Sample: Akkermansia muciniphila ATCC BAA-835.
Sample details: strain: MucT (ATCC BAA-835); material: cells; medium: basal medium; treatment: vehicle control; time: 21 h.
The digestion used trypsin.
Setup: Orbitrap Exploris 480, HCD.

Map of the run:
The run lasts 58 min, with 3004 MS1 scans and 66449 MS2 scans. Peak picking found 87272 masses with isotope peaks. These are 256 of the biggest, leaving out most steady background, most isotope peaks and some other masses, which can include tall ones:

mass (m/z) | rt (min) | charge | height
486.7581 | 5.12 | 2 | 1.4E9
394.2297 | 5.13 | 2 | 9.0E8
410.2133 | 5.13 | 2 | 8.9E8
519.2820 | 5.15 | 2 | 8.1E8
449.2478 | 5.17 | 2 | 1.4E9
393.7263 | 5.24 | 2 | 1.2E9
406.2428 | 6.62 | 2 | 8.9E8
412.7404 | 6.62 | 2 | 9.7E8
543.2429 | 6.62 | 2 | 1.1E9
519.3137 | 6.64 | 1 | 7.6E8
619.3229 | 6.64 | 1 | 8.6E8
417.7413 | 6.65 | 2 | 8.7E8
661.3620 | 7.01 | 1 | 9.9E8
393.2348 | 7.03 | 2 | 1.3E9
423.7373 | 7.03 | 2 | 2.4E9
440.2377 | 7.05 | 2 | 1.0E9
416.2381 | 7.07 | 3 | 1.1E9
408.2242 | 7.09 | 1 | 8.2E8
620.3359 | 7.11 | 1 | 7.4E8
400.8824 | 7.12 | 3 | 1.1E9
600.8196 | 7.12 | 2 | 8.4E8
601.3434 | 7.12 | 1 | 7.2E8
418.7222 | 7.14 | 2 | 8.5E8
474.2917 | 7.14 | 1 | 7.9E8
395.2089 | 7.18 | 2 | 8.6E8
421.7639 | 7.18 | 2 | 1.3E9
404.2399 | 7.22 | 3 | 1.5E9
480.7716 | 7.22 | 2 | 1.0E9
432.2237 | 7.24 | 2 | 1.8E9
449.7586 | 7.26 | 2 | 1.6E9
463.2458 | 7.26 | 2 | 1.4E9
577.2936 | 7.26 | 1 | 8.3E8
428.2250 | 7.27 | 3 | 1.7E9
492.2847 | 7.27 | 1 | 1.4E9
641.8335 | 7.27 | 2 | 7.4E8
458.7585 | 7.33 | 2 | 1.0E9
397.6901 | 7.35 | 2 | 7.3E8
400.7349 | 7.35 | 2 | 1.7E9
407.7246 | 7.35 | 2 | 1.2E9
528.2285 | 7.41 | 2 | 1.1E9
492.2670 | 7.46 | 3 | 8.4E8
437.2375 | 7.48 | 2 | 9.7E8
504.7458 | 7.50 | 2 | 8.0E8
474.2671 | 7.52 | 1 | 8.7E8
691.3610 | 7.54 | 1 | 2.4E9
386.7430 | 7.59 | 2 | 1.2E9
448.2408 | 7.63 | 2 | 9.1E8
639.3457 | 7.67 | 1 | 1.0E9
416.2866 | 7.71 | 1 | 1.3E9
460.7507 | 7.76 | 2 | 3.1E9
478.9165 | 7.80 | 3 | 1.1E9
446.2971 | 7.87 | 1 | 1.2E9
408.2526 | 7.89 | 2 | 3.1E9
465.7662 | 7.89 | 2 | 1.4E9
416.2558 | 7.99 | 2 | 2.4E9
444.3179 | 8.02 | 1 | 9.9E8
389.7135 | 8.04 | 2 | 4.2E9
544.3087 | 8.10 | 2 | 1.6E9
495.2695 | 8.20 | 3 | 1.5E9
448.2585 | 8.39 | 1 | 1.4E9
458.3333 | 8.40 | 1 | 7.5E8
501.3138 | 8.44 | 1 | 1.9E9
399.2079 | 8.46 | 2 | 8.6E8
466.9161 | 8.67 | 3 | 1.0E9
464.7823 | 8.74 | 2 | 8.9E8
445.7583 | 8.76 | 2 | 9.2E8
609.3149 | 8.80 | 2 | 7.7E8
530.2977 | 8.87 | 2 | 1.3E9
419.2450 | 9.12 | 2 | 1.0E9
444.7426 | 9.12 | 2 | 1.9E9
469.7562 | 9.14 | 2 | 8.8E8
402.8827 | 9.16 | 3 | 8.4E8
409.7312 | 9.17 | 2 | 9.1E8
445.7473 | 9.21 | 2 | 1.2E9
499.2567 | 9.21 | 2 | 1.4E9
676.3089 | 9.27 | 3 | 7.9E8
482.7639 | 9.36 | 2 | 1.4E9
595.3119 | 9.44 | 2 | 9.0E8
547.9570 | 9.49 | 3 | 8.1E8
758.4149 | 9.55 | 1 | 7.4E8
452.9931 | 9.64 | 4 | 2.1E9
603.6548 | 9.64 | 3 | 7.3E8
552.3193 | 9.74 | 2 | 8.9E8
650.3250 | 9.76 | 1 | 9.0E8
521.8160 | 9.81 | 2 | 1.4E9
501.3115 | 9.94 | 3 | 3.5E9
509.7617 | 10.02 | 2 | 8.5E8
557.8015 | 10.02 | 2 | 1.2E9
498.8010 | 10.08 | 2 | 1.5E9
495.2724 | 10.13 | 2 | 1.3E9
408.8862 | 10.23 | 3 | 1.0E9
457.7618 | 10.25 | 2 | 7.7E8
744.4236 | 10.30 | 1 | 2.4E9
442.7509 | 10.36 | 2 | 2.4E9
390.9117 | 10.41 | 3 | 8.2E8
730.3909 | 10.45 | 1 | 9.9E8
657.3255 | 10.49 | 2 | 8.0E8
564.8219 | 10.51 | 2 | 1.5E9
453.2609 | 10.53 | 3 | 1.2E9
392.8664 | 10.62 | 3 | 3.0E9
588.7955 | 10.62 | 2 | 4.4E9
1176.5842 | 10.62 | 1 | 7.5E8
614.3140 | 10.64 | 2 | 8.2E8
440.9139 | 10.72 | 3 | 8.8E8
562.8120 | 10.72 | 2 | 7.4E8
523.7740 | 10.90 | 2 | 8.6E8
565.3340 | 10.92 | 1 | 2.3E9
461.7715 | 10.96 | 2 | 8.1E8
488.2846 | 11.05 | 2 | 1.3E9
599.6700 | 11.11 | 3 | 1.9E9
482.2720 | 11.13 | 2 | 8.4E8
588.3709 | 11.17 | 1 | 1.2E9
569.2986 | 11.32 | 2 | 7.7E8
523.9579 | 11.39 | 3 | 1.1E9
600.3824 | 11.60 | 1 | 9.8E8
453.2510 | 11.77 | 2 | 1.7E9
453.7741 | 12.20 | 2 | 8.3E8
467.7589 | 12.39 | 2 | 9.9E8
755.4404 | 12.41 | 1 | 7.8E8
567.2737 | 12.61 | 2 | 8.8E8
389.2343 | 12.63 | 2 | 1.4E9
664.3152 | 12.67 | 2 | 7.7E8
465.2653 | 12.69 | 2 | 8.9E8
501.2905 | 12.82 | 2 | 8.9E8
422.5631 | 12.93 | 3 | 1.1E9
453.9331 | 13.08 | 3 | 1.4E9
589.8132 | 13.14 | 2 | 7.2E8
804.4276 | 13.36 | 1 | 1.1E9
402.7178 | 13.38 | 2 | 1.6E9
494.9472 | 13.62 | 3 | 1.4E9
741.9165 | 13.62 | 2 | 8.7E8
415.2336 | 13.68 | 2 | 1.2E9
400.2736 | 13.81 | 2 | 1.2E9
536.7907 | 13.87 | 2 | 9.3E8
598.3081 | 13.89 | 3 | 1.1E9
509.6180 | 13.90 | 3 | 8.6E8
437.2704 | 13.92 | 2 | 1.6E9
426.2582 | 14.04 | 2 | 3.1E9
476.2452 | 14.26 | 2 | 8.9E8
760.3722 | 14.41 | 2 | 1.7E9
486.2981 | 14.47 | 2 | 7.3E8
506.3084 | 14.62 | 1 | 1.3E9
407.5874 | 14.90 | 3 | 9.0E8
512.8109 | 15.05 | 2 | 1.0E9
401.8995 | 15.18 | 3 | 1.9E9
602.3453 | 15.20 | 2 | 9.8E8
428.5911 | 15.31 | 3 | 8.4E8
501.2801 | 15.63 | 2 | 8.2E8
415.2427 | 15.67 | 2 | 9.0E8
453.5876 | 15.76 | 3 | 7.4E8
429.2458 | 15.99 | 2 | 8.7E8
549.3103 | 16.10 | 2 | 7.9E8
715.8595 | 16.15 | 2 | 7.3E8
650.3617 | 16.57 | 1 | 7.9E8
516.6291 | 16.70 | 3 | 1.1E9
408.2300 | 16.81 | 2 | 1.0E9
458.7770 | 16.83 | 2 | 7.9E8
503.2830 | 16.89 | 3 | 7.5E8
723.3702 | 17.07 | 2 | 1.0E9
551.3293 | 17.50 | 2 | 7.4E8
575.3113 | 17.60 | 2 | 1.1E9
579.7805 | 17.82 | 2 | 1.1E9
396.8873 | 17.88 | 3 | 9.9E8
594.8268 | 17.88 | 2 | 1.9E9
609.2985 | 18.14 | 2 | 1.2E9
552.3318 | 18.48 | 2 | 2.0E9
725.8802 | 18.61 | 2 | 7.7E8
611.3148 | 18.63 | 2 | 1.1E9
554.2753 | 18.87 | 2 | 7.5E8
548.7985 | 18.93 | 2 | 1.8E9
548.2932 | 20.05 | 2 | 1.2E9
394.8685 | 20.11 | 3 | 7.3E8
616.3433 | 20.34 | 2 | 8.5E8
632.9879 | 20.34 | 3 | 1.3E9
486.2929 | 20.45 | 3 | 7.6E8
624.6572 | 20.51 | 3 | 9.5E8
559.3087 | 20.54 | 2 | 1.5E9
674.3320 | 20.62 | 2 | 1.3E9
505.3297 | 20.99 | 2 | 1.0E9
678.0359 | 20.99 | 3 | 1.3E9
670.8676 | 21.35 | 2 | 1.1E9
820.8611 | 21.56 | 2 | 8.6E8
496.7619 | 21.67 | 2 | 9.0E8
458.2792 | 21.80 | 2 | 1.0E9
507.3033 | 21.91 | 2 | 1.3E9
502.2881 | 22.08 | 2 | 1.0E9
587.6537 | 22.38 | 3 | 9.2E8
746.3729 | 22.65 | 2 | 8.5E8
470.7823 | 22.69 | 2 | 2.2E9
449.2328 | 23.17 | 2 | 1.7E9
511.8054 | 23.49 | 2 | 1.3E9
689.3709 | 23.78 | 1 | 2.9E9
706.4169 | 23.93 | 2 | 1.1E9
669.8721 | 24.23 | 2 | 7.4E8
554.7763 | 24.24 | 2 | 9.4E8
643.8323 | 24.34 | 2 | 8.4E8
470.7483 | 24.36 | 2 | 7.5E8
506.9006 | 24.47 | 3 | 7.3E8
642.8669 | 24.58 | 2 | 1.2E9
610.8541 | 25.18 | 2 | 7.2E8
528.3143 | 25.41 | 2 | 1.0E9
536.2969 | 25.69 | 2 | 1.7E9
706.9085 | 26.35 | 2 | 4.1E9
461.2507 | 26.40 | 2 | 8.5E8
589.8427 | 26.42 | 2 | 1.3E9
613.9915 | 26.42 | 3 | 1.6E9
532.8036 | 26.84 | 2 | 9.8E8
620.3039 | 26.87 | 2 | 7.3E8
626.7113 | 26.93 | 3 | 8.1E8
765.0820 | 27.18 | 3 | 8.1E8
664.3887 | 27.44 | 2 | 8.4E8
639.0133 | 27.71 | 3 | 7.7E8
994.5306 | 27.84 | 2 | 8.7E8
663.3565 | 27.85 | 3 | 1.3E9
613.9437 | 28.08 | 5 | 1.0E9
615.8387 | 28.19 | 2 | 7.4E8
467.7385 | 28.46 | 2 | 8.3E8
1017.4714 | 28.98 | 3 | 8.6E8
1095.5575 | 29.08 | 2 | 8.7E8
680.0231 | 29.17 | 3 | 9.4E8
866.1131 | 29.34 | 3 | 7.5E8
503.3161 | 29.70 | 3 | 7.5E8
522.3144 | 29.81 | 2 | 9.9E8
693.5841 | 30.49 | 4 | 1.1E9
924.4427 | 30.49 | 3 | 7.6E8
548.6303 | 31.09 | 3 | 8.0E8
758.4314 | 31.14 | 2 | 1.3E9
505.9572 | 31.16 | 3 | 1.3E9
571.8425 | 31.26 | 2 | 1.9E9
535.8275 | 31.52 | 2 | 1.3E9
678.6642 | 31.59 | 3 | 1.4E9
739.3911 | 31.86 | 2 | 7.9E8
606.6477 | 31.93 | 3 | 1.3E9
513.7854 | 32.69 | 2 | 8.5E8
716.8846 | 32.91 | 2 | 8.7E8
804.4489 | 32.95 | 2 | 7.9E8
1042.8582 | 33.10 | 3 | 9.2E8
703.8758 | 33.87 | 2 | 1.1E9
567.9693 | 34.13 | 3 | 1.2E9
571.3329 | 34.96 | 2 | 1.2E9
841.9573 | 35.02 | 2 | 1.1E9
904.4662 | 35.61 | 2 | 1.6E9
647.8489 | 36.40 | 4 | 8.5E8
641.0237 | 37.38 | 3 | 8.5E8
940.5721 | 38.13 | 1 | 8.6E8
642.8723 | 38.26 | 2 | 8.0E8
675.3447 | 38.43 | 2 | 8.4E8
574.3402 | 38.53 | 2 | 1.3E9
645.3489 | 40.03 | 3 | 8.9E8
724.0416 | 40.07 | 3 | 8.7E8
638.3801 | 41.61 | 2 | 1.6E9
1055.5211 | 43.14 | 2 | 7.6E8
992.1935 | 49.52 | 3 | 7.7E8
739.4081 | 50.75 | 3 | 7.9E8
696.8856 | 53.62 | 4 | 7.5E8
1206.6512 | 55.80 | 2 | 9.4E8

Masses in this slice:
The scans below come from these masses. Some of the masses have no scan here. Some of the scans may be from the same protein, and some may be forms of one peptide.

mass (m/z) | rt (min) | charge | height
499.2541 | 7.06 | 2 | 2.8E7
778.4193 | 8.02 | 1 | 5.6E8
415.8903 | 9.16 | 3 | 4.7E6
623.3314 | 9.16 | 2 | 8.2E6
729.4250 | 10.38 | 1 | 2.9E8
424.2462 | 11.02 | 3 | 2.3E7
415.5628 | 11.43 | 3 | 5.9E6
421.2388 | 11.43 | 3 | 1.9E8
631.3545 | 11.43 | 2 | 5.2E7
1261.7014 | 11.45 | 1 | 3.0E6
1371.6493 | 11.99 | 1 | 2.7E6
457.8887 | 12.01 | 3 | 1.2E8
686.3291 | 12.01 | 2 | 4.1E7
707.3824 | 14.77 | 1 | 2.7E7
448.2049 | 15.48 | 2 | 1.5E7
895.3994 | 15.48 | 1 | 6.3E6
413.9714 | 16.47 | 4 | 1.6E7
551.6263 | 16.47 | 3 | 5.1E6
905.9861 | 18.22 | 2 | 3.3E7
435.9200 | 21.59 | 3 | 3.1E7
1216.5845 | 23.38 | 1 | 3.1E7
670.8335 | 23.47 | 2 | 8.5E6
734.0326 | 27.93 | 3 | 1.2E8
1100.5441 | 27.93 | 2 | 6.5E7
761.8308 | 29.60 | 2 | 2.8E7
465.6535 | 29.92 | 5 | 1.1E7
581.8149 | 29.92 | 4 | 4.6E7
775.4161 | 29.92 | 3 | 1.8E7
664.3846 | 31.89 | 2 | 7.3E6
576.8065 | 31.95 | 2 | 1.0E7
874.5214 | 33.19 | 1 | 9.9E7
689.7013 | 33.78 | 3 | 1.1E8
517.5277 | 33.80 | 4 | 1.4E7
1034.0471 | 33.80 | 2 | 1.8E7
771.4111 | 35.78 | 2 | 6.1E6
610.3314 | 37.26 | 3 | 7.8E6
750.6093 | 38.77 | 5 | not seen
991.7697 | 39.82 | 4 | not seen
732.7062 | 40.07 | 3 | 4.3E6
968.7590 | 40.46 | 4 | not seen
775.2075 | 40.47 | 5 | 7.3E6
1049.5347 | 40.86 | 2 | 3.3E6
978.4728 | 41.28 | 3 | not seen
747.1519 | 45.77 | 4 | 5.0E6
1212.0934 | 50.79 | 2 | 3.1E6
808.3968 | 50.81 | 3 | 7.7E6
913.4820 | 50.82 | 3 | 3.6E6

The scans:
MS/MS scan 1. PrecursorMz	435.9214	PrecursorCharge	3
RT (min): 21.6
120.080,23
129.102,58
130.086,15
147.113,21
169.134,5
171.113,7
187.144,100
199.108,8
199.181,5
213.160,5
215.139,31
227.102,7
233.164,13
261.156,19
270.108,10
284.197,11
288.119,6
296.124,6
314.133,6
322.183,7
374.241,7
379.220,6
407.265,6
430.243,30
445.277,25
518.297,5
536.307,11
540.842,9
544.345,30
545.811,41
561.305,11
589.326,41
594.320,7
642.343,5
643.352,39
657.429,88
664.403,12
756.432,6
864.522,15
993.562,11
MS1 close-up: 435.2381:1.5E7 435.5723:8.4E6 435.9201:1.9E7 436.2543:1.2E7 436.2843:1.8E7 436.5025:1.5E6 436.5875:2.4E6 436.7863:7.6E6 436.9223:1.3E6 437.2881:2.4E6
Top hit: KSPESLKEFLK (0.90)
Interpreted peaks:
120.08	F immonium
129.10	y1-H2O
130.09	y1-NH3
147.11	y1
199.11	b2-NH3
296.12	int SPE-H2O
314.13	int SPE
407.27	y3
430.24	precursor-NH3+++
518.30	y4-H2O
536.31	y4
545.81	y9++
589.33	y10++
642.34	b6
664.40	y5
864.52	y7
993.56	y8
Looks chimeric with: TIIVAINK (2+, m/z 436.28): b2 215.14, y2 261.16, y3 374.24, y4 445.28, y5 544.35, y6 657.43

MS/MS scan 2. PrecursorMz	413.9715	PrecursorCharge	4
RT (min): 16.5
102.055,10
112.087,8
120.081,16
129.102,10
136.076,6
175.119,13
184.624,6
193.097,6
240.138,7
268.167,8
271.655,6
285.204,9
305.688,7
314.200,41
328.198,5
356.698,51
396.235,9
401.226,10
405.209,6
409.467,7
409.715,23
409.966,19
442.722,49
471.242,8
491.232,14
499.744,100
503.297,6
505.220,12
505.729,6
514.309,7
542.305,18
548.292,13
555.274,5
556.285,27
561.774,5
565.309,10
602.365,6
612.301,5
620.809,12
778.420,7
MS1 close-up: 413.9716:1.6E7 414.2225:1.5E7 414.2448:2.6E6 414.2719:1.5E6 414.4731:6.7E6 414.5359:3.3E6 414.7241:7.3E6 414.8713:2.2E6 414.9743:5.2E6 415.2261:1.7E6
Top hit: RKQELNGDFFSRR (0.99)
Interpreted peaks:
102.06	E immonium
112.09	R-NH3 immonium
120.08	F immonium
175.12	y1
271.66	b4++
285.20	b2
328.20	b5++
356.70	y5++
396.24	b3-NH3
401.23	y3-NH3
409.47	precursor-H2O++++
409.72	precursor-NH3++++
409.97	precursor-NH3++++ 13C
442.72	y7++
471.24	b8++
491.23	y8-NH3++
499.74	y8++
514.31	a4
542.31	b4
548.29	y4-NH3
556.29	y9++
612.30	y10-NH3++
620.81	y10++

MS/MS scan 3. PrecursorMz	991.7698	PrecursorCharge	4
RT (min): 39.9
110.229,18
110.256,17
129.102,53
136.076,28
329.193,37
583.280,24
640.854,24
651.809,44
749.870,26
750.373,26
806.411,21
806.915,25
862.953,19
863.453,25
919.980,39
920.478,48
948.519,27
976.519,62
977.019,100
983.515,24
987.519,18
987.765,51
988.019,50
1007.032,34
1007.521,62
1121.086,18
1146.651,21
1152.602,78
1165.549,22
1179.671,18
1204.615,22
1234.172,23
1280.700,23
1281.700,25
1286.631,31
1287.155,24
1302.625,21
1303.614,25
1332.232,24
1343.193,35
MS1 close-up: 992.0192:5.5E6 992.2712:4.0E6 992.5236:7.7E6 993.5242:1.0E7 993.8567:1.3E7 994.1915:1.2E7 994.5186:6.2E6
Top hit: LMQQHGQRADHPVLLNIPETEYLKGFTYELLPGR (0.90)
Interpreted peaks:
136.08	Y immonium
329.19	y3
583.28	b10++
640.85	y11++
651.81	b11++
749.87	b13++
750.37	b13++ 13C
806.41	b14++
806.92	b14++ 13C
862.95	b15++
863.45	b15++ 13C
919.98	b16++
920.48	b16++ 13C
948.52	y8
976.52	b17++
977.02	b17++ 13C
987.52	precursor-NH3++++
987.77	precursor-NH3++++ 13C
988.02	precursor-NH3++++ 13C2
1152.60	y10
1165.55	b10
1204.62	b21++
1280.70	y11
1281.70	y11 13C

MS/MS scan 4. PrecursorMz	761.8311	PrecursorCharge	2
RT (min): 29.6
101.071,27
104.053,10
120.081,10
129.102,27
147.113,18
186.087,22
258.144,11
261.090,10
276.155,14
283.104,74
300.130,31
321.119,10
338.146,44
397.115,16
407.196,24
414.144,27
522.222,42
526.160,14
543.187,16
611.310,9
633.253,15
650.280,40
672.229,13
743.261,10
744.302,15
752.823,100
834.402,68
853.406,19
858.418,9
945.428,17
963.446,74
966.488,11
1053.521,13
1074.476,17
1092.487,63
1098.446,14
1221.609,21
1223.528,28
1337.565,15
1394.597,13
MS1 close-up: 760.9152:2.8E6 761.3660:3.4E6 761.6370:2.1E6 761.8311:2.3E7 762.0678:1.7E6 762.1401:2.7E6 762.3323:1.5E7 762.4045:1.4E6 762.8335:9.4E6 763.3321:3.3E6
Top hit: QGNMEEALQDMEK (0.99)
Interpreted peaks:
101.07	a1
104.05	M immonium
129.10	y1-H2O
147.11	y1
186.09	b2
258.14	y2-H2O
261.09	int ME
276.16	y2
283.10	b3-NH3
300.13	b3
407.20	y3
414.14	b4-NH3
522.22	y4
543.19	b5-NH3
633.25	y5-NH3
650.28	y5
672.23	b6-NH3
743.26	b7-NH3
752.82	precursor-H2O++
834.40	y7
945.43	y8-H2O
963.45	y8
1074.48	y9-H2O
1092.49	y9
1098.45	b10-H2O
1223.53	y10
1337.57	y11
1394.60	y12

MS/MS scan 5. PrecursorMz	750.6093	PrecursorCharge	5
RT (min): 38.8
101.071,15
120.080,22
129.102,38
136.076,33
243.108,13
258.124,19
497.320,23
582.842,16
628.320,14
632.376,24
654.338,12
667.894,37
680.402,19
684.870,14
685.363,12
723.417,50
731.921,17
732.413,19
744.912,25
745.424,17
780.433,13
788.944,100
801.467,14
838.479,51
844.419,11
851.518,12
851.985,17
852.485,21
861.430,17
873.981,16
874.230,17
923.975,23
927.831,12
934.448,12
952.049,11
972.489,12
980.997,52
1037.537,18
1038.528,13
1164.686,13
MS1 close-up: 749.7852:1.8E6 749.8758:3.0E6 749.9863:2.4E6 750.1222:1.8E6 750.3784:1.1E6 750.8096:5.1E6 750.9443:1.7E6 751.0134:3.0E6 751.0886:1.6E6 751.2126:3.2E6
Top hit: AWTKLQQLSGNKESFQNLVNQAVAEIKPEPPRK (0.90)
Interpreted peaks:
101.07	Q immonium
120.08	F immonium
129.10	y1-H2O
243.11	int QN
258.12	b2
497.32	y4
582.84	y10++
632.38	y11++
654.34	b17+++
667.89	y12++
723.42	y6
731.92	y13++
780.43	y14-NH3++
788.94	y14++
838.48	y15++
851.52	y7
923.98	b16++
952.05	y17++
972.49	b17-NH3++
981.00	b17++
1037.54	b18++
1164.69	y10

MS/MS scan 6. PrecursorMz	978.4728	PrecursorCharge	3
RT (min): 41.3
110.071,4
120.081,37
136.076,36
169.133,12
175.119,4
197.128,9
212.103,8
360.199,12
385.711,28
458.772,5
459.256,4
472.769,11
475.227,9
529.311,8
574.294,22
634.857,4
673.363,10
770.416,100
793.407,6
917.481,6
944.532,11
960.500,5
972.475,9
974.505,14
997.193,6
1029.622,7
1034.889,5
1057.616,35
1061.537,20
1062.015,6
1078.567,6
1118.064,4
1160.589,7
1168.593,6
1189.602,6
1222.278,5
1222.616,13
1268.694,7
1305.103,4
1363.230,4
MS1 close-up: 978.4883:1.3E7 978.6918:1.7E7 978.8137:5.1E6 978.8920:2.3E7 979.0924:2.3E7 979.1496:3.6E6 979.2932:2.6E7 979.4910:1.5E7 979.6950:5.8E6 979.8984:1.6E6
Top hit: ETETHTISDLEQQLSLAVAREDYER (0.60)
Interpreted peaks:
110.07	H immonium
136.08	Y immonium
175.12	y1
960.50	y16++
972.48	precursor-H2O+++
1061.54	y18++
1118.06	y19++
1168.59	y20++

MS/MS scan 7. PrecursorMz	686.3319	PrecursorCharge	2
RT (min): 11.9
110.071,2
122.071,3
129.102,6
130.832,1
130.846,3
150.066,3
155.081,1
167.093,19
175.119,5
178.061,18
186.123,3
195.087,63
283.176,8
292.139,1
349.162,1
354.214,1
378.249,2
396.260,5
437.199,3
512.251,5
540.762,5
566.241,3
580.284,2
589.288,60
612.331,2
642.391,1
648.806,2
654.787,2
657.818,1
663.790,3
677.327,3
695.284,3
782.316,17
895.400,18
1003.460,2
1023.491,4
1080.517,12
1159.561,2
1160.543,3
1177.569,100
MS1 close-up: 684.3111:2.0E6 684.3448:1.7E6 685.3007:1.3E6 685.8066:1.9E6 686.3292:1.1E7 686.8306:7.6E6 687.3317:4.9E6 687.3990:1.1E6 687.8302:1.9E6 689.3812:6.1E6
Top hit: GHPGKLSEEMMR (0.99)
Interpreted peaks:
110.07	H immonium
155.08	int PG
167.09	a2
175.12	y1
186.12	int GK
195.09	b2
283.18	int PGK
292.14	b3
349.16	b4
396.26	int PGKL
437.20	y3
512.25	y8++
540.76	y9++
566.24	y4
580.28	y10-H2O++
589.29	y10++
612.33	int PGKLSE
648.81	y11-H2O++
657.82	y11++
677.33	precursor-H2O++
695.28	y5
782.32	y6
895.40	y7
1023.49	y8
1080.52	y9
1159.56	y10-H2O
1160.54	y10-NH3
1177.57	y10

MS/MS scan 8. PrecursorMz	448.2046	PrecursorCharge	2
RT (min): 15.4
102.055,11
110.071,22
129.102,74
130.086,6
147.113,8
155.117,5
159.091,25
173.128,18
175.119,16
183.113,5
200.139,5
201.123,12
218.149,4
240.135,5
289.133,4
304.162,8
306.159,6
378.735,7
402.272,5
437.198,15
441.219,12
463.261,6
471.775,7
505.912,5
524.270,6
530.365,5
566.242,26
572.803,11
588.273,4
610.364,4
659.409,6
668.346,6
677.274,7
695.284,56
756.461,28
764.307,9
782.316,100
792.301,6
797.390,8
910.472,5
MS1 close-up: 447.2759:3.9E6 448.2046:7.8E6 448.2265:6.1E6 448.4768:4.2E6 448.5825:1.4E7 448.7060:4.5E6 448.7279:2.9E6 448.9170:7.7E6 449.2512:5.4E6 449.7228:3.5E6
Compared with scan 7, this peptide measures about 476.25 Da lighter. The peaks in common include that scan's y1, y3, y4, y5 and y6.
Top hit: LSEEMMR (0.99)
Interpreted peaks:
102.06	E immonium
173.13	a2
175.12	y1
183.11	b2-H2O
201.12	b2
289.13	y2-NH3
306.16	y2
437.20	y3
566.24	y4
677.27	y5-H2O
695.28	y5
764.31	y6-H2O
782.32	y6
Looks chimeric with: AKSDWPEKLAAK (3+, m/z 448.58): y1 147.11, b2 200.14, y2 218.15, y4 402.27, y5 530.37, b5 588.27, y6 659.41, y7 756.46

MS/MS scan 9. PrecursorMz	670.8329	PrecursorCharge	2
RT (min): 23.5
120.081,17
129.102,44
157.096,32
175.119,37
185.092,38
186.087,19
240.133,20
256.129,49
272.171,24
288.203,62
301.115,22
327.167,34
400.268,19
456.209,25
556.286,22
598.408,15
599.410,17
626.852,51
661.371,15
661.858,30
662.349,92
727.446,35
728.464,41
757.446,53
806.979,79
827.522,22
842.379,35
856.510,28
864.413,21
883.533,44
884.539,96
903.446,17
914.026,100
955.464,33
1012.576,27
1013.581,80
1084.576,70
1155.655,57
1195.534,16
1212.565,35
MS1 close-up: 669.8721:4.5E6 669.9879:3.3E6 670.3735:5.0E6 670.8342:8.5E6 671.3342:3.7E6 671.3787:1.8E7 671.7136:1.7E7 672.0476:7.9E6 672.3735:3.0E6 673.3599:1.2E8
Top hit: KQELNGDFFSR (0.99)
Interpreted peaks:
120.08	F immonium
175.12	y1
240.13	b2-NH3
327.17	b6-NH3++
556.29	y4
842.38	y7
955.46	y8
1195.53	y10-NH3
1212.57	y10

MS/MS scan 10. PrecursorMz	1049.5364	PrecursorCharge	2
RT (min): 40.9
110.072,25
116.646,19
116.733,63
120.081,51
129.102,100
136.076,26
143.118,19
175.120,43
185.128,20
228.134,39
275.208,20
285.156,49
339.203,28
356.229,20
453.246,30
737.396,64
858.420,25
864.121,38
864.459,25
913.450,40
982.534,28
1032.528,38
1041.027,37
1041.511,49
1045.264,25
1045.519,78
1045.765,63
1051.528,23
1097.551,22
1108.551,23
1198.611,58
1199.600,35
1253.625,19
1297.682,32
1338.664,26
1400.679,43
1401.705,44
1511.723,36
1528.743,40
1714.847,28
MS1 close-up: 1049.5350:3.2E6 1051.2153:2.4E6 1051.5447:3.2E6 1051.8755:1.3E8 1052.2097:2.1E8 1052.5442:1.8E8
Top hit: LNGVSVQCVTDNAFDFLKK (0.99)
Interpreted peaks:
120.08	F immonium
129.10	y1-H2O
228.13	b2
275.21	y2
285.16	b3
453.25	b5-H2O
982.53	y8
1041.03	precursor-NH3++
1097.55	y9
1198.61	y10
1297.68	y11
1400.68	y12
1511.72	y13-NH3
1528.74	y13
1714.85	y15

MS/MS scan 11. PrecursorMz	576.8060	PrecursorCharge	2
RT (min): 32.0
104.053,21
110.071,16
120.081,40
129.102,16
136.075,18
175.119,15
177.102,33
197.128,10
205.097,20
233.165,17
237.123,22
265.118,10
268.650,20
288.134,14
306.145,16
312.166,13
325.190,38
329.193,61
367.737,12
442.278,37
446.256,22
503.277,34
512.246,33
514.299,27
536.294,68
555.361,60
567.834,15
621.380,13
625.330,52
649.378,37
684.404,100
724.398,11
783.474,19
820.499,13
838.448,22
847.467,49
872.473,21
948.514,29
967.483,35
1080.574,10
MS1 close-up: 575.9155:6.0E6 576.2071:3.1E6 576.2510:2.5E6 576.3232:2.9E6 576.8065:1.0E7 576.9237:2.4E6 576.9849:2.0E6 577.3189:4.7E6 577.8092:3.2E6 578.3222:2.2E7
Top hit: GFTYELLPGR (0.99)
Interpreted peaks:
120.08	F immonium
136.08	Y immonium
175.12	y1
177.10	a2
205.10	b2
237.12	int TY-CO
265.12	int TY
288.13	b3-H2O
306.15	b3
312.17	y3-NH3
329.19	y3
442.28	y4
555.36	y5
684.40	y6
847.47	y7
948.51	y8
Looks chimeric with: RLEHLIENVLSYSR (3+, m/z 576.99): y4 512.25, b4 536.29, y5 625.33, b5 649.38, y6 724.40, y7 838.45, y8 967.48, y9 1080.57

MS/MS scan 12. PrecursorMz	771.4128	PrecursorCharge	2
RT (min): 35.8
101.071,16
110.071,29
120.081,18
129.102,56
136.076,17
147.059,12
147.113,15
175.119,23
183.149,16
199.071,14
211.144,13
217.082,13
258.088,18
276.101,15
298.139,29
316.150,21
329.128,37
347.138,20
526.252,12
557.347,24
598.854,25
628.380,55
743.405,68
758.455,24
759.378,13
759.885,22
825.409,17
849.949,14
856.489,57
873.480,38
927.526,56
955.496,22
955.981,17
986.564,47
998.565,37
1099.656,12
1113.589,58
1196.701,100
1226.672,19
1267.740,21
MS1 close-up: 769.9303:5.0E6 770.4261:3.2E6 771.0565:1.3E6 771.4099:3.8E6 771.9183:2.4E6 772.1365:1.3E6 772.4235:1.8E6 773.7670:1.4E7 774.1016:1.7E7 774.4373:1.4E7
Top hit: ESVLDAAIDAPATLR (0.99)
Interpreted peaks:
175.12	y1
199.07	b2-H2O
217.08	b2
298.14	b3-H2O
316.15	b3
526.25	b5-H2O
628.38	y6
743.41	y7
856.49	y8
927.53	y9
998.57	y10
1113.59	y11
1226.67	y12

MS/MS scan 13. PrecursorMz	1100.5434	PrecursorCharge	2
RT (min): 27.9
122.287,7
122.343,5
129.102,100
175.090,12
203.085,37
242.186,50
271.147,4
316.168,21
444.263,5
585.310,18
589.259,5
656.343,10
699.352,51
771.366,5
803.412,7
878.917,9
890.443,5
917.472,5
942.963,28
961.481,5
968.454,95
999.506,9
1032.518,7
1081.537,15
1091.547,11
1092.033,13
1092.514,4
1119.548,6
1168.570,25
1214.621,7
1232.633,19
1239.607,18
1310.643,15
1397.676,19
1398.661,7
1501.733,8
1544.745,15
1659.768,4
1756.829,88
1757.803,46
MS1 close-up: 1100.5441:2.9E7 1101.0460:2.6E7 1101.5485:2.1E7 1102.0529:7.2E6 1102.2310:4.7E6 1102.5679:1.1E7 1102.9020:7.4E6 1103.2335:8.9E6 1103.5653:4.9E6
Top hit: AMLKPDFSAASLPGDNPGANAR (0.99)
Interpreted peaks:
175.09	a2
203.09	b2
242.19	int LK
316.17	b3
444.26	b4
585.31	y6
589.26	int PDFSAA
656.34	b6
699.35	y7
803.41	b7
878.92	y18++
890.44	b8
942.96	y19++
961.48	b9
968.45	y10
999.51	y20++
1032.52	b10
1081.54	y11
1091.55	precursor-H2O++
1092.03	precursor-NH3++
1119.55	b11
1168.57	y12
1214.62	b12-H2O
1232.63	b12
1239.61	y13
1310.64	y14
1397.68	y15
1501.73	b15
1544.75	y16
1659.77	y17
1756.83	y18

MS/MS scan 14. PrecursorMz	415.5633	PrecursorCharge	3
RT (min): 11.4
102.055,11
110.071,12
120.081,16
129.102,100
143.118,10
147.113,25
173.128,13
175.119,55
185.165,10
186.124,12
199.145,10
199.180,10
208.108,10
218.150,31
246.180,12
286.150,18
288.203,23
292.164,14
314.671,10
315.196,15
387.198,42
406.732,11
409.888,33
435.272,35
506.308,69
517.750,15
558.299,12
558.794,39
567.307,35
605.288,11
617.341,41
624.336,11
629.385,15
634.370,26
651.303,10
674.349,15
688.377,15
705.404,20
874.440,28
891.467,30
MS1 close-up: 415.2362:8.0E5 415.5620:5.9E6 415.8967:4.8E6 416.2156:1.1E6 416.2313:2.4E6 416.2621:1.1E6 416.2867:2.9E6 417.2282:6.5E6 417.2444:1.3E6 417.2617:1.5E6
Top hit: no peptide assigned

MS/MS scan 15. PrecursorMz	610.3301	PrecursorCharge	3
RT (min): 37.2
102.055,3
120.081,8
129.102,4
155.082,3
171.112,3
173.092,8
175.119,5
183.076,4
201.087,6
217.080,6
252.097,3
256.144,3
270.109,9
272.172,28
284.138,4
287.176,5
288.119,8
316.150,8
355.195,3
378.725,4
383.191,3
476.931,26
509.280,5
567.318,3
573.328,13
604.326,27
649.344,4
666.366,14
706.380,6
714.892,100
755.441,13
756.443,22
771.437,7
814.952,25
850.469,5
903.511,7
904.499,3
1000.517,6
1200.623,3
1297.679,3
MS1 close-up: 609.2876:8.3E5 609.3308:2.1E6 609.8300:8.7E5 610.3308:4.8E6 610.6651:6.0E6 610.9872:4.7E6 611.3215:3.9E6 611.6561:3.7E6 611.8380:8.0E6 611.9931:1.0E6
Top hit: EASLPWKLMAELRER (0.99)
Interpreted peaks:
102.06	a1
173.09	a2
175.12	y1
183.08	b2-H2O
201.09	b2
256.14	int PW-CO
270.11	b3-H2O
284.14	int PW
287.18	y4++
288.12	b3
383.19	b4-H2O
509.28	y8++
567.32	y14+++
573.33	y9++
604.33	precursor-H2O+++
666.37	y10++
706.38	y11-NH3++
714.89	y11++
771.44	y12++
814.95	y13++
850.47	y14++
1000.52	y8-NH3

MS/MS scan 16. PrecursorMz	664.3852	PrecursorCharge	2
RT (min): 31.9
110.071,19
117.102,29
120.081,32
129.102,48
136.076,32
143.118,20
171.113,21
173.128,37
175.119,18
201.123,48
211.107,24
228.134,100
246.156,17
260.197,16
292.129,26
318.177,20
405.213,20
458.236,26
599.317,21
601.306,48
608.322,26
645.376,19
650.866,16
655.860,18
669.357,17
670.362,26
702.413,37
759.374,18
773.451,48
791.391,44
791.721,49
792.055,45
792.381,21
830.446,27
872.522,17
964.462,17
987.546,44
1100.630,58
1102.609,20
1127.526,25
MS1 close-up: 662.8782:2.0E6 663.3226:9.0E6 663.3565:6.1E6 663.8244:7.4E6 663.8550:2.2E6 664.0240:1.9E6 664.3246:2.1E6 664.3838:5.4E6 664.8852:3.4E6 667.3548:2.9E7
Top hit: VQIDVAGTLLNGK (0.99)
Interpreted peaks:
129.10	y1-H2O
211.11	b2-NH3
228.13	b2
318.18	y3
702.41	y7
773.45	y8
872.52	y9
987.55	y10
1100.63	y11

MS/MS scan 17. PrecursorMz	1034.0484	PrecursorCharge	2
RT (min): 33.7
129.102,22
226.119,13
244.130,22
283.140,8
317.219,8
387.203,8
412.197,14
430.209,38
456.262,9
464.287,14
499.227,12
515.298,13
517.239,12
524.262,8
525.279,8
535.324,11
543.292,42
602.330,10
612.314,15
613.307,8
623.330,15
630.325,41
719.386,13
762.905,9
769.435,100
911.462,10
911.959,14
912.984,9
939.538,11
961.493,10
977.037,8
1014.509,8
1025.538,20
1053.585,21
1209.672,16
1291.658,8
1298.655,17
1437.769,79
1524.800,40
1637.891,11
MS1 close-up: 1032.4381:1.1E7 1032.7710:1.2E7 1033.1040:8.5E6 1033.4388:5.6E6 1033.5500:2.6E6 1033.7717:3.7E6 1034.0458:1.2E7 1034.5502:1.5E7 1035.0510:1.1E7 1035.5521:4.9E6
Top hit: DKWLSPMGVNGIPHAFAVK (0.99)
Interpreted peaks:
129.10	y1-H2O
226.12	b2-H2O
244.13	b2
317.22	y3
387.20	int WLS
412.20	b3-H2O
430.21	b3
464.29	y4
515.30	a4
524.26	int PHAFA
525.28	b4-H2O
535.32	y5
543.29	b4
602.33	a5
612.31	b5-H2O
623.33	int PHAFAV
630.33	b5
719.39	y14++
762.91	y15++
769.44	y7
911.46	b17++
911.96	b17++ 13C
939.54	y9
1014.51	b9
1025.54	precursor-NH3++
1053.59	y10
1209.67	y12
1298.66	b12
1437.77	y14
1524.80	y15
1637.89	y16

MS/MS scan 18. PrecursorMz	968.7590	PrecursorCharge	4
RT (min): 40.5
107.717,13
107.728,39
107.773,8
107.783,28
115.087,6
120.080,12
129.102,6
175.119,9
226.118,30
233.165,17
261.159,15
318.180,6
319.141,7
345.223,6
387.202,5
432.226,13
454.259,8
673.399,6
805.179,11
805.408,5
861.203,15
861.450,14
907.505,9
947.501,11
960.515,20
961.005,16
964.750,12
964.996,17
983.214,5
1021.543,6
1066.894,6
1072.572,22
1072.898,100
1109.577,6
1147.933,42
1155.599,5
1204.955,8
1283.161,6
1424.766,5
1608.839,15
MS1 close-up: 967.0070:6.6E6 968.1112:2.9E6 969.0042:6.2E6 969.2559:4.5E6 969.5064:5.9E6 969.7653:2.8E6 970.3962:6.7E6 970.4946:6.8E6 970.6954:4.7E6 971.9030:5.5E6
Top hit: IFGNPQPGDVVALKDFKDRFLGSAMFNPHSQIVAR (0.90)
Interpreted peaks:
120.08	F immonium
175.12	y1
233.17	a2
261.16	b2
318.18	b3
319.14	int FGN
345.22	y3
432.23	b4
454.26	y8++
673.40	y6
805.41	y15-H2O++
907.51	y8
1021.54	y9
1072.57	y29+++

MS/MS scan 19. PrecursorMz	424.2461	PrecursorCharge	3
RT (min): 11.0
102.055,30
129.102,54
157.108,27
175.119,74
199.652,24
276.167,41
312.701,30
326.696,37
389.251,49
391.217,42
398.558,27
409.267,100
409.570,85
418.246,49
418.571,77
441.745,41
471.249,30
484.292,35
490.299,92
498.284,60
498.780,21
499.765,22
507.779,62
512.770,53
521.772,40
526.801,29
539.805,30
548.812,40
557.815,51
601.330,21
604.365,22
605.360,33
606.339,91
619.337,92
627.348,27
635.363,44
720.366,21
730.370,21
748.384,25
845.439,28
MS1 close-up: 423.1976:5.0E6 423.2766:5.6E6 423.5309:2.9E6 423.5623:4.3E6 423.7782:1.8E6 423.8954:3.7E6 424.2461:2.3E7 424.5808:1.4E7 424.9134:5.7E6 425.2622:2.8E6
Top hit: RRLPEETLTR (0.99)
Interpreted peaks:
102.06	E immonium
157.11	b2++
175.12	y1
276.17	y2
326.70	b5++
389.25	y3
391.22	b6++
409.27	b3-NH3
418.25	precursor-H2O+++
418.57	precursor-NH3+++
441.75	b7++
471.25	y8-NH3++
490.30	y4
498.28	b8++
539.81	b9-H2O++
548.81	b9++
557.82	y9++
601.33	y5-H2O
619.34	y5
635.36	b5-NH3
730.37	y6-H2O
748.38	y6
845.44	y7

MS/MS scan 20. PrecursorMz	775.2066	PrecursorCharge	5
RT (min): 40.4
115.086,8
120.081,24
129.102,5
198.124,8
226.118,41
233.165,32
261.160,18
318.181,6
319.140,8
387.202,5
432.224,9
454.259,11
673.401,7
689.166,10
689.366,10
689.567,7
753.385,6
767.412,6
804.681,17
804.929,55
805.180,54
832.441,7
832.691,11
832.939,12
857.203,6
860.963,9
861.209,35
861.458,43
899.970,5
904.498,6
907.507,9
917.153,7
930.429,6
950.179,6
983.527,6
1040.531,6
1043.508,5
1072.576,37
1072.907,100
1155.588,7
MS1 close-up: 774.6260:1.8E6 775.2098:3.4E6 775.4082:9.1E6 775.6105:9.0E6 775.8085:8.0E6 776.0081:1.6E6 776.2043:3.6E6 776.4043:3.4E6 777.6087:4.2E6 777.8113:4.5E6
Same neutral mass as scan 18, in a different charge state and at about the same time. Shared peaks include that scan's b2, b3, b4, y6, y8 and y8++.
Top hit: IFGNPQPGDVVALKDFKDRFLGSAMFNPHSQIVAR (0.60)
Interpreted peaks:
120.08	F immonium
233.17	a2
261.16	b2
318.18	b3
319.14	int FGN
432.22	b4
454.26	y8++
673.40	y6
767.41	b15-H2O++
907.51	y8

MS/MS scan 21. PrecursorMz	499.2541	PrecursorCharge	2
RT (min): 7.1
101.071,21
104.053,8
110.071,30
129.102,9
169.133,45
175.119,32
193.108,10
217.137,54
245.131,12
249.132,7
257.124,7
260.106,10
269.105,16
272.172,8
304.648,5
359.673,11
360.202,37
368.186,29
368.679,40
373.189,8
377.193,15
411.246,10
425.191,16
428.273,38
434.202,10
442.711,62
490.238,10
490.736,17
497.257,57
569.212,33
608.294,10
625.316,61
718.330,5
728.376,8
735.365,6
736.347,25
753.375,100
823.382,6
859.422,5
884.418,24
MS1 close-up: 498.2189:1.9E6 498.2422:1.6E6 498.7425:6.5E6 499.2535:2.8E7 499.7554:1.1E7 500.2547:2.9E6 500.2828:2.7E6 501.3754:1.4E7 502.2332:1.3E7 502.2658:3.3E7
Top hit: LMQQHGQR (0.99)
Interpreted peaks:
101.07	Q immonium
104.05	M immonium
110.07	H immonium
175.12	y1
217.14	a2
245.13	b2
249.13	y4++
257.12	int QQ
260.11	int MQ
304.65	y5-NH3++
360.20	y3
368.68	y6-NH3++
373.19	b3
377.19	y6++
434.20	y7-NH3++
442.71	y7++
490.74	precursor-NH3++
497.26	y4
608.29	y5-NH3
625.32	y5
736.35	y6-NH3
753.38	y6
823.38	b7
884.42	y7

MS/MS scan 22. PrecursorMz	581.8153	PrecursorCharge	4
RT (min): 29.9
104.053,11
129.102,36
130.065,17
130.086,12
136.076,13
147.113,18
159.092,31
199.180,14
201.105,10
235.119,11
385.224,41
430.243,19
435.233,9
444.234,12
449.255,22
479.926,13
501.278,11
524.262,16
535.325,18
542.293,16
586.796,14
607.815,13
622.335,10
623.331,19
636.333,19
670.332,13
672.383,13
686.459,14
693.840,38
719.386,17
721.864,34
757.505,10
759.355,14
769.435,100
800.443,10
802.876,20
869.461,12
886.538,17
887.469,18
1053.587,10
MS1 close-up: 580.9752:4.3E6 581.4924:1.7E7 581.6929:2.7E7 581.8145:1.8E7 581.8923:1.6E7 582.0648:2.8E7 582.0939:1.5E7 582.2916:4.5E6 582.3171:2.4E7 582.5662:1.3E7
Relative to scan 17, this peptide measures about 257.15 Da heavier. The peaks in common include scan 17's y5, y7, y10 and y14++. Moved by the same mass: that scan's b2 to 501.28 (b4 here), b4 to 800.44 (b6 here), b5 to 887.47 (b7 here).
Top hit: TRDKWLSPMGVNGIPHAFAVK (0.99)
Interpreted peaks:
104.05	M immonium
129.10	y1-H2O
130.09	y1-NH3
147.11	y1
159.09	W immonium
235.12	int PH
385.22	y7++
435.23	b7-H2O++
444.23	b7++
479.93	y14+++
501.28	b4
524.26	int PHAFA
535.33	y5
586.80	b10++
623.33	int PHAFAV
636.33	b11++
670.33	b5-NH3
672.38	y6
719.39	y14++
721.86	b13++
769.44	y7
800.44	b6
869.46	b7-H2O
887.47	b7
1053.59	y10

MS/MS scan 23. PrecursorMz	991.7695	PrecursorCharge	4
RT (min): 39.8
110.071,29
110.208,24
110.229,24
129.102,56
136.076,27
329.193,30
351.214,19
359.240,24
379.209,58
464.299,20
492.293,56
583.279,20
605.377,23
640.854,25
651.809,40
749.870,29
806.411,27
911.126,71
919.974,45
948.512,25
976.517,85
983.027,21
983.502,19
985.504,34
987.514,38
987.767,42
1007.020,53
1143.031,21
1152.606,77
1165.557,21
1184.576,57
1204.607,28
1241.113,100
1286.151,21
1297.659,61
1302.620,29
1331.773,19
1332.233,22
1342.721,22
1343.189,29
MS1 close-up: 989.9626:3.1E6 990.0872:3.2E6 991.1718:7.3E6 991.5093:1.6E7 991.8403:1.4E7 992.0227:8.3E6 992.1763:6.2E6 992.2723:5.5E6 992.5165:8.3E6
The same precursor as scan 3 and at about the same time. Recurring here: scan 3's b14++, b16++, b17++, b21++, y3, y8, y10 and y11++.
Top hit: LMQQHGQRADHPVLLNIPETEYLKGFTYELLPGR (0.90)
Interpreted peaks:
110.07	H immonium
136.08	Y immonium
329.19	y3
583.28	b10++
640.85	y11++
651.81	b11++
749.87	b13++
806.41	b14++
919.97	b16++
948.51	y8
976.52	b17++
987.51	precursor-NH3++++
987.77	precursor-NH3++++ 13C
1007.02	y17++
1152.61	y10
1165.56	b10
1204.61	b21++
1286.15	b22++
1302.62	b11

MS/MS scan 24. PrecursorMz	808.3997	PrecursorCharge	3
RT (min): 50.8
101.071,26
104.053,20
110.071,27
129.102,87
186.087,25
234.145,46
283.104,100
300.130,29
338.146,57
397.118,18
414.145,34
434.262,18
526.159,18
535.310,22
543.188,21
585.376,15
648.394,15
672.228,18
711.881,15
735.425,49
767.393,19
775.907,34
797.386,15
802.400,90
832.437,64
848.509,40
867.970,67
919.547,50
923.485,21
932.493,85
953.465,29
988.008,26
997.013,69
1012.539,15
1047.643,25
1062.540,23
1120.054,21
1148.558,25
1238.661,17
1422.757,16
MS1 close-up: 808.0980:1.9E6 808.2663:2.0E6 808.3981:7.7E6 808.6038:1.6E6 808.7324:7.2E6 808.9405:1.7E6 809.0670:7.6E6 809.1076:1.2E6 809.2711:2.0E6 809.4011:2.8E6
Compared with scan 4, the neutral mass is about 900.53 Da heavier. Recurring here: that scan's b2 and b3. Moved by the same mass: scan 4's y1 to 1047.64 (y10 here), y4 to 1422.76 (y13 here).
Top hit: QGNMEEALQDMEKALSLTSISK (0.99)
Interpreted peaks:
101.07	a1
104.05	M immonium
129.10	y1-H2O
186.09	b2
234.15	y2
283.10	b3-NH3
300.13	b3
414.15	b4-NH3
434.26	y4
535.31	y5
543.19	b5-NH3
648.39	y6
672.23	b6-NH3
711.88	y13++
735.43	y7
767.39	y14-NH3++
775.91	y14++
802.40	precursor-H2O+++
848.51	y8
867.97	y16++
919.55	y9
923.49	y17-H2O++
932.49	y17++
988.01	y18-H2O++
997.01	y18++
1047.64	y10
1062.54	y19++
1422.76	y13

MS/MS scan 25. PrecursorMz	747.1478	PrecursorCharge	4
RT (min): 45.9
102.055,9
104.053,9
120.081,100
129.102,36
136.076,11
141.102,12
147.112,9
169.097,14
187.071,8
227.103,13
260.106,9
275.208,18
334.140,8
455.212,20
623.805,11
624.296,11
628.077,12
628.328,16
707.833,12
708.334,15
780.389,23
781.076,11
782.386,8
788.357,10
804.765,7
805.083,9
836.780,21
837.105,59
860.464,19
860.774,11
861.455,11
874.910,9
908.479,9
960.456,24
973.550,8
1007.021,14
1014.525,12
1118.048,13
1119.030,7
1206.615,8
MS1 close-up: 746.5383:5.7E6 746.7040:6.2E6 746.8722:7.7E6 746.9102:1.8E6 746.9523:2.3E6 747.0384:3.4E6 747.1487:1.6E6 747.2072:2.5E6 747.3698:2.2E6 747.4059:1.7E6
Top hit: ADHPVLLNIPETEYLKGFTYELLPGR (0.60)
Interpreted peaks:
102.06	E immonium
120.08	F immonium
136.08	Y immonium
187.07	b2
860.46	b8
908.48	b16-H2O++
973.55	b9
1007.02	y17++

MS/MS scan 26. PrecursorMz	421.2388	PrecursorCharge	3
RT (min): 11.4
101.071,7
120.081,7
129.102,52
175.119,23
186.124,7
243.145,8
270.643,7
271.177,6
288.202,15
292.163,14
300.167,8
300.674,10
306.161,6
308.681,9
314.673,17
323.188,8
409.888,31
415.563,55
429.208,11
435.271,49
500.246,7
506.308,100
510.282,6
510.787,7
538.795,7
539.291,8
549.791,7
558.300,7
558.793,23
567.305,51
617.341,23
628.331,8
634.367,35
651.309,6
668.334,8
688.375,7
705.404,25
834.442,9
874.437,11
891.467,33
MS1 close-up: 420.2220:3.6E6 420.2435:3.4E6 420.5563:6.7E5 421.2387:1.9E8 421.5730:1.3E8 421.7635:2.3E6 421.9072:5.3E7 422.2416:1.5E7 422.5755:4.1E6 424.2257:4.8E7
Top hit: KGGKGEAQAFLR (0.99)
Interpreted peaks:
101.07	Q immonium
120.08	F immonium
175.12	y1
186.12	b2
243.15	b3
270.64	b6-NH3++
271.18	y2-NH3
288.20	y2
300.17	int GGKG
306.16	b7-NH3++
314.67	b7++
415.56	precursor-NH3+++
435.27	y3
506.31	y4
510.28	y9++
510.79	y9++ 13C
538.80	y10++
539.29	b6-H2O
558.30	y11-H2O++
558.79	y11-NH3++
567.31	y11++
617.34	y5-NH3
634.37	y5
688.38	y6-NH3
705.40	y6
834.44	y7
874.44	y8-NH3
891.47	y8

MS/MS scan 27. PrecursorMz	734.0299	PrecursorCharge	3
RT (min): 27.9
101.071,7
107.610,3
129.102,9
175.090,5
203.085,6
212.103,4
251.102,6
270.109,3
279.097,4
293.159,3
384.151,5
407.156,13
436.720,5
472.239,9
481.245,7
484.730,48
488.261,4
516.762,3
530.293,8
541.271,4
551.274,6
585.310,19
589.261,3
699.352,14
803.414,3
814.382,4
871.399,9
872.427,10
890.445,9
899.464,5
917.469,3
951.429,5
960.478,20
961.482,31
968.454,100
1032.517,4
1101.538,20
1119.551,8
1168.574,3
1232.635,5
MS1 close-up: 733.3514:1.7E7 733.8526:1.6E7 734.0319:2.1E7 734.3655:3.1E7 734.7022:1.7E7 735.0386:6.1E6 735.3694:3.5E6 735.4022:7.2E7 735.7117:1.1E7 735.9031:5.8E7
The same neutral mass as scan 13, at another charge and at about the same time. The peaks in common include that scan's b9, b10, b11, b12, y6, y7, y10 and y12.
Top hit: AMLKPDFSAASLPGDNPGANAR (0.99)
Interpreted peaks:
175.09	a2
203.09	b2
212.10	int NP
270.11	int PGD
293.16	y6++
384.15	int PGDN
436.72	b8-H2O++
472.24	b9-H2O++
481.25	b9++
484.73	y10++
488.26	y5
516.76	b10++
541.27	y11++
551.27	b11-H2O++
585.31	y6
589.26	int PDFSAA
699.35	y7
803.41	b7
814.38	y8
871.40	y9
872.43	b8-H2O
890.45	b8
951.43	y10-NH3
961.48	b9
968.45	y10
1032.52	b10
1101.54	b11-H2O
1119.55	b11
1168.57	y12
1232.64	b12

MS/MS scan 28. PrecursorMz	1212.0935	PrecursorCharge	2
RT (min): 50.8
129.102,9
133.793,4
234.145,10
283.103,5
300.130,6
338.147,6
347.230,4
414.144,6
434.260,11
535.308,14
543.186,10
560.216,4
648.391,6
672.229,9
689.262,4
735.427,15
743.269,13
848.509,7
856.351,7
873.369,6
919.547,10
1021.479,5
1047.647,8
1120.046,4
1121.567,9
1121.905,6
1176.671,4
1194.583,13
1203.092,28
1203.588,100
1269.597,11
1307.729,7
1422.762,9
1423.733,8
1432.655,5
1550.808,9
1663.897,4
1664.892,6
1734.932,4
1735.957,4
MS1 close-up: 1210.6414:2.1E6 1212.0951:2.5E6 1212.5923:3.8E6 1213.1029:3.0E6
Same neutral mass as scan 24, in a different charge state and at about the same time. Recurring here: scan 24's y4, y5, y6, y7, y8, y9, y10 and y13.
Top hit: QGNMEEALQDMEKALSLTSISK (0.99)
Interpreted peaks:
129.10	y1-H2O
234.15	y2
283.10	b3-NH3
300.13	b3
347.23	y3
414.14	b4-NH3
434.26	y4
535.31	y5
543.19	b5-NH3
560.22	b5
648.39	y6
672.23	b6-NH3
689.26	b6
735.43	y7
743.27	b7-NH3
848.51	y8
856.35	b8-NH3
873.37	b8
919.55	y9
1047.65	y10
1176.67	y11
1203.09	precursor-H2O++
1203.59	precursor-NH3++
1307.73	y12
1422.76	y13
1550.81	y14
1663.90	y15
1664.89	y15 13C
1734.93	y16

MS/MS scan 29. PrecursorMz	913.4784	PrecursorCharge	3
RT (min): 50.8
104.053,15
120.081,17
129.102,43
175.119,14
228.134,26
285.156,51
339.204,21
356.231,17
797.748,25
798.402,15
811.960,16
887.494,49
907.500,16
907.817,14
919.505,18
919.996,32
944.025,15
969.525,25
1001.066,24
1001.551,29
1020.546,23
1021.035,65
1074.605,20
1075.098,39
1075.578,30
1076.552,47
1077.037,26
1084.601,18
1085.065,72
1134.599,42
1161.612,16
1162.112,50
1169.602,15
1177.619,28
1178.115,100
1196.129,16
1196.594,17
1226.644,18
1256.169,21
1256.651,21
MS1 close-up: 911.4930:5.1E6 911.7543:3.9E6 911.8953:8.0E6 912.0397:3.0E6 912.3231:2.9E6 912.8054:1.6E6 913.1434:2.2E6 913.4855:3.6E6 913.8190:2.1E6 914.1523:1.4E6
Top hit: LNGVSVQCVTDN[Deamidated]AFDFLKKEAALVR (0.70)
Interpreted peaks:
120.08	F immonium
175.12	y1
228.13	b2
285.16	b3
811.96	y14++
907.50	precursor-H2O+++
907.82	precursor-NH3+++
920.00	y16++
969.53	y17++
1021.04	y18++
1076.55	y19-NH3++
1085.07	y19++
1134.60	y20++
1169.60	y21-NH3++
1178.12	y21++
1256.17	y23++

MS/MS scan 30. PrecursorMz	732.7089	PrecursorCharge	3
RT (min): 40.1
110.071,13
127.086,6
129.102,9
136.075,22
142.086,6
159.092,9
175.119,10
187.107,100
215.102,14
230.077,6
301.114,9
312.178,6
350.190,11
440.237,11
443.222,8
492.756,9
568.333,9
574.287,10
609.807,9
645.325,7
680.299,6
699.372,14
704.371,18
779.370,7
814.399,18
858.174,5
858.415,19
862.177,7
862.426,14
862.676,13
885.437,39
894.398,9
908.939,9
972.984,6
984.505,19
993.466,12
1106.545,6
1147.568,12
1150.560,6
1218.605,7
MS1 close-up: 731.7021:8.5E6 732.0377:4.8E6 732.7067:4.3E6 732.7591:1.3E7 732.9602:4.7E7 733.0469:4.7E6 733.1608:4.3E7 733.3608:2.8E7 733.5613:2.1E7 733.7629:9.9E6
Top hit: DGGEHKWDLIILDPPSFTR (0.55)
Interpreted peaks:
110.07	H immonium
159.09	W immonium
175.12	y1
230.08	b3
704.37	y6
Looks chimeric with: DVDNALHEVIQTWGHKTPEEAAAYVADMKQHR (5+, m/z 732.76): b2 215.10, y2 312.18, y3 440.24, y4 568.33, y5 699.37, y6 814.40, y7 885.44, b8 894.40, y8 984.51, b9 993.47, b10 1106.55, y9 1147.57, y10 1218.61

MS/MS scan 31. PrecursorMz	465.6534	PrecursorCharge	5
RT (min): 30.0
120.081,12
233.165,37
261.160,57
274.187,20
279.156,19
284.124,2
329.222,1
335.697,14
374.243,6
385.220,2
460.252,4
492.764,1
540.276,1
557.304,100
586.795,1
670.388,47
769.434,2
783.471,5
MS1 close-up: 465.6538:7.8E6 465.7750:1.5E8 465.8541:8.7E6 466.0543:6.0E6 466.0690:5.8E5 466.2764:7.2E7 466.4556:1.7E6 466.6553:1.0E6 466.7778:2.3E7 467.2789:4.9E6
The same neutral mass as scan 22, in a different charge state and at about the same time. Recurring here: scan 22's b10++, y7 and y7++.
Top hit: TRDKWLSPMGVNGIPHAFAVK (0.60)
Interpreted peaks:
120.08	F immonium
385.22	y7++
492.76	b8++
586.80	b10++
769.43	y7
Looks chimeric with: FLLPADVR (2+, m/z 465.77): b2 261.16, y2 274.19, b3 374.24, y4 460.25, y5 557.30, y6 670.39, y7 783.47

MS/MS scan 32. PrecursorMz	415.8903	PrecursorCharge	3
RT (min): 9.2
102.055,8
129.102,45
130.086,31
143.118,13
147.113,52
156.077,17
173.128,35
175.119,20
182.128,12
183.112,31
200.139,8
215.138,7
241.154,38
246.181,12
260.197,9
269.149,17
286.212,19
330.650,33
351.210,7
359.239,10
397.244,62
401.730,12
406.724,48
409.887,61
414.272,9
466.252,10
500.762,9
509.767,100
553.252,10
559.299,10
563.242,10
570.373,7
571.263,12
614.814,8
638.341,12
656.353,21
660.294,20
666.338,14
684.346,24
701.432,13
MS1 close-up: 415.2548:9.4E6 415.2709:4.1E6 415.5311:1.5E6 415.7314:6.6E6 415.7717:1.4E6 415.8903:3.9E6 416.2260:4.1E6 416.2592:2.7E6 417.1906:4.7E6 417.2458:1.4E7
Top hit: QVSERTGELAR (0.99)
Interpreted peaks:
102.06	E immonium
175.12	y1
200.14	a2
359.24	y3
401.73	y7++
409.89	precursor-H2O+++
466.25	y8++
509.77	y9++
559.30	y10++

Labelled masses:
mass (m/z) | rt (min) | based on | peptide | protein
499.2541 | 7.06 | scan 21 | LMQQHGQR | Putative SAM-dependent methyltransferase (B2UN28)
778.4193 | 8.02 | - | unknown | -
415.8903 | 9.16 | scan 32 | QVSERTGELAR | Redoxin domain protein (B2UMF4)
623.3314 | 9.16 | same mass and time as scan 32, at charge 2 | QVSERTGELAR | Redoxin domain protein (B2UMF4)
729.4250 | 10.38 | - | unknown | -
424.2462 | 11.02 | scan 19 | RRLPEETLTR | Putative SAM-dependent methyltransferase (B2UN28)
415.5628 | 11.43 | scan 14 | unknown | -
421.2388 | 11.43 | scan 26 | KGGKGEAQAFLR | Redoxin domain protein (B2UMF4)
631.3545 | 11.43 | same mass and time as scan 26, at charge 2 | KGGKGEAQAFLR | Redoxin domain protein (B2UMF4)
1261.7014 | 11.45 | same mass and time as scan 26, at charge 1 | KGGKGEAQAFLR | Redoxin domain protein (B2UMF4)
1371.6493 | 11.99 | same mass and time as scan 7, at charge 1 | GHPGKLSEEMMR | Redoxin domain protein (B2UMF4)
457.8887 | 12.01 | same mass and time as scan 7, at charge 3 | GHPGKLSEEMMR | Redoxin domain protein (B2UMF4)
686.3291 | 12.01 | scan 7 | GHPGKLSEEMMR | Redoxin domain protein (B2UMF4)
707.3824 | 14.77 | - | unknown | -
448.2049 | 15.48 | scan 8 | LSEEMMR | Redoxin domain protein (B2UMF4)
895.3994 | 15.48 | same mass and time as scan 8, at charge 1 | LSEEMMR | Redoxin domain protein (B2UMF4)
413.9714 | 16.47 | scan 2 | RKQELNGDFFSRR | Putative SAM-dependent methyltransferase (B2UN28)
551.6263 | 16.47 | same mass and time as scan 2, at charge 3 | RKQELNGDFFSRR | Putative SAM-dependent methyltransferase (B2UN28)
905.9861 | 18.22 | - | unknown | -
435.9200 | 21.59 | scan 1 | KSPESLKEFLK | Redoxin domain protein (B2UMF4)
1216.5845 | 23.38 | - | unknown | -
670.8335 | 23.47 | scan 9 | KQELNGDFFSR | Putative SAM-dependent methyltransferase (B2UN28)
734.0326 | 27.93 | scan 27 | AMLKPDFSAASLPGDNPGANAR | Redoxin domain protein (B2UMF4)
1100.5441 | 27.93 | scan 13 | AMLKPDFSAASLPGDNPGANAR | Redoxin domain protein (B2UMF4)
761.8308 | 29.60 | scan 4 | QGNMEEALQDMEK | Redoxin domain protein (B2UMF4)
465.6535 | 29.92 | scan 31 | TRDKWLSPMGVNGIPHAFAVK (uncertain) | Redoxin domain protein (B2UMF4), if the peptide is right
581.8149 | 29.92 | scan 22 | TRDKWLSPMGVNGIPHAFAVK | Redoxin domain protein (B2UMF4)
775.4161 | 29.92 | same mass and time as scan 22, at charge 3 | TRDKWLSPMGVNGIPHAFAVK | Redoxin domain protein (B2UMF4)
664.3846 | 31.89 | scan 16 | VQIDVAGTLLNGK | Redoxin domain protein (B2UMF4)
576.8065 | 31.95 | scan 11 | GFTYELLPGR | Putative SAM-dependent methyltransferase (B2UN28)
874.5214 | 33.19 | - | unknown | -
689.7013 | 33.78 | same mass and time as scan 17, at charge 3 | DKWLSPMGVNGIPHAFAVK | Redoxin domain protein (B2UMF4)
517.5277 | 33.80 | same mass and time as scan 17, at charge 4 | DKWLSPMGVNGIPHAFAVK | Redoxin domain protein (B2UMF4)
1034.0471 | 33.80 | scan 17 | DKWLSPMGVNGIPHAFAVK | Redoxin domain protein (B2UMF4)
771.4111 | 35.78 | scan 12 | ESVLDAAIDAPATLR | Putative SAM-dependent methyltransferase (B2UN28)
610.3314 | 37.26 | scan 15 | EASLPWKLMAELRER | Redoxin domain protein (B2UMF4)
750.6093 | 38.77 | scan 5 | AWTKLQQLSGNKESFQNLVNQAVAEIKPEPPRK | Redoxin domain protein (B2UMF4)
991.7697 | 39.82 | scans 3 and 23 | LMQQHGQRADHPVLLNIPETEYLKGFTYELLPGR | Putative SAM-dependent methyltransferase (B2UN28)
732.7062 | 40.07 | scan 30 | DGGEHKWDLIILDPPSFTR (uncertain) | Putative SAM-dependent methyltransferase (B2UN28), if the peptide is right
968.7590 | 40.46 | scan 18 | IFGNPQPGDVVALKDFKDRFLGSAMFNPHSQIVAR | Putative SAM-dependent methyltransferase (B2UN28)
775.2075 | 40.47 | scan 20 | IFGNPQPGDVVALKDFKDRFLGSAMFNPHSQIVAR (uncertain) | Putative SAM-dependent methyltransferase (B2UN28), if the peptide is right
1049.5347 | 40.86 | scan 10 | LNGVSVQCVTDNAFDFLKK | Putative SAM-dependent methyltransferase (B2UN28)
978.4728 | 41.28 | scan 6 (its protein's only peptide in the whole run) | ETETHTISDLEQQLSLAVAREDYER (uncertain) | UvrB/UvrC protein (B2ULB4), if the peptide is right (rests on one peptide)
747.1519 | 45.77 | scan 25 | ADHPVLLNIPETEYLKGFTYELLPGR (uncertain) | Putative SAM-dependent methyltransferase (B2UN28), if the peptide is right
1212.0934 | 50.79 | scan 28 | QGNMEEALQDMEKALSLTSISK | Redoxin domain protein (B2UMF4)
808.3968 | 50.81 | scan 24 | QGNMEEALQDMEKALSLTSISK | Redoxin domain protein (B2UMF4)
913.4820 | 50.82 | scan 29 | LNGVSVQCVTDN[Deamidated]AFDFLKKEAALVR (uncertain) | Putative SAM-dependent methyltransferase (B2UN28), if the peptide is right

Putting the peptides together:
- Scans 1, 4, 5, 7, 8, 13, 15, 16, 17, 22, 24, 26, 27, 28 and 32: 13 peptides of Redoxin domain protein (Amuc_0260, B2UMF4). These scans cover residues 112-122, 141-161, 169-202, 209-231, 281-293 and 322-391 of its 730 residues. Scan 31 may belong here too.
- Scans 2, 3, 9, 10, 11, 12, 18, 19, 21 and 23: 9 peptides of Putative SAM-dependent methyltransferase (Amuc_1821, B2UN28). These scans cover residues 27-61, 66-78, 88-97, 258-276 and 346-394 of its 394 residues. Scans 20, 25, 29 and 30 may belong here too.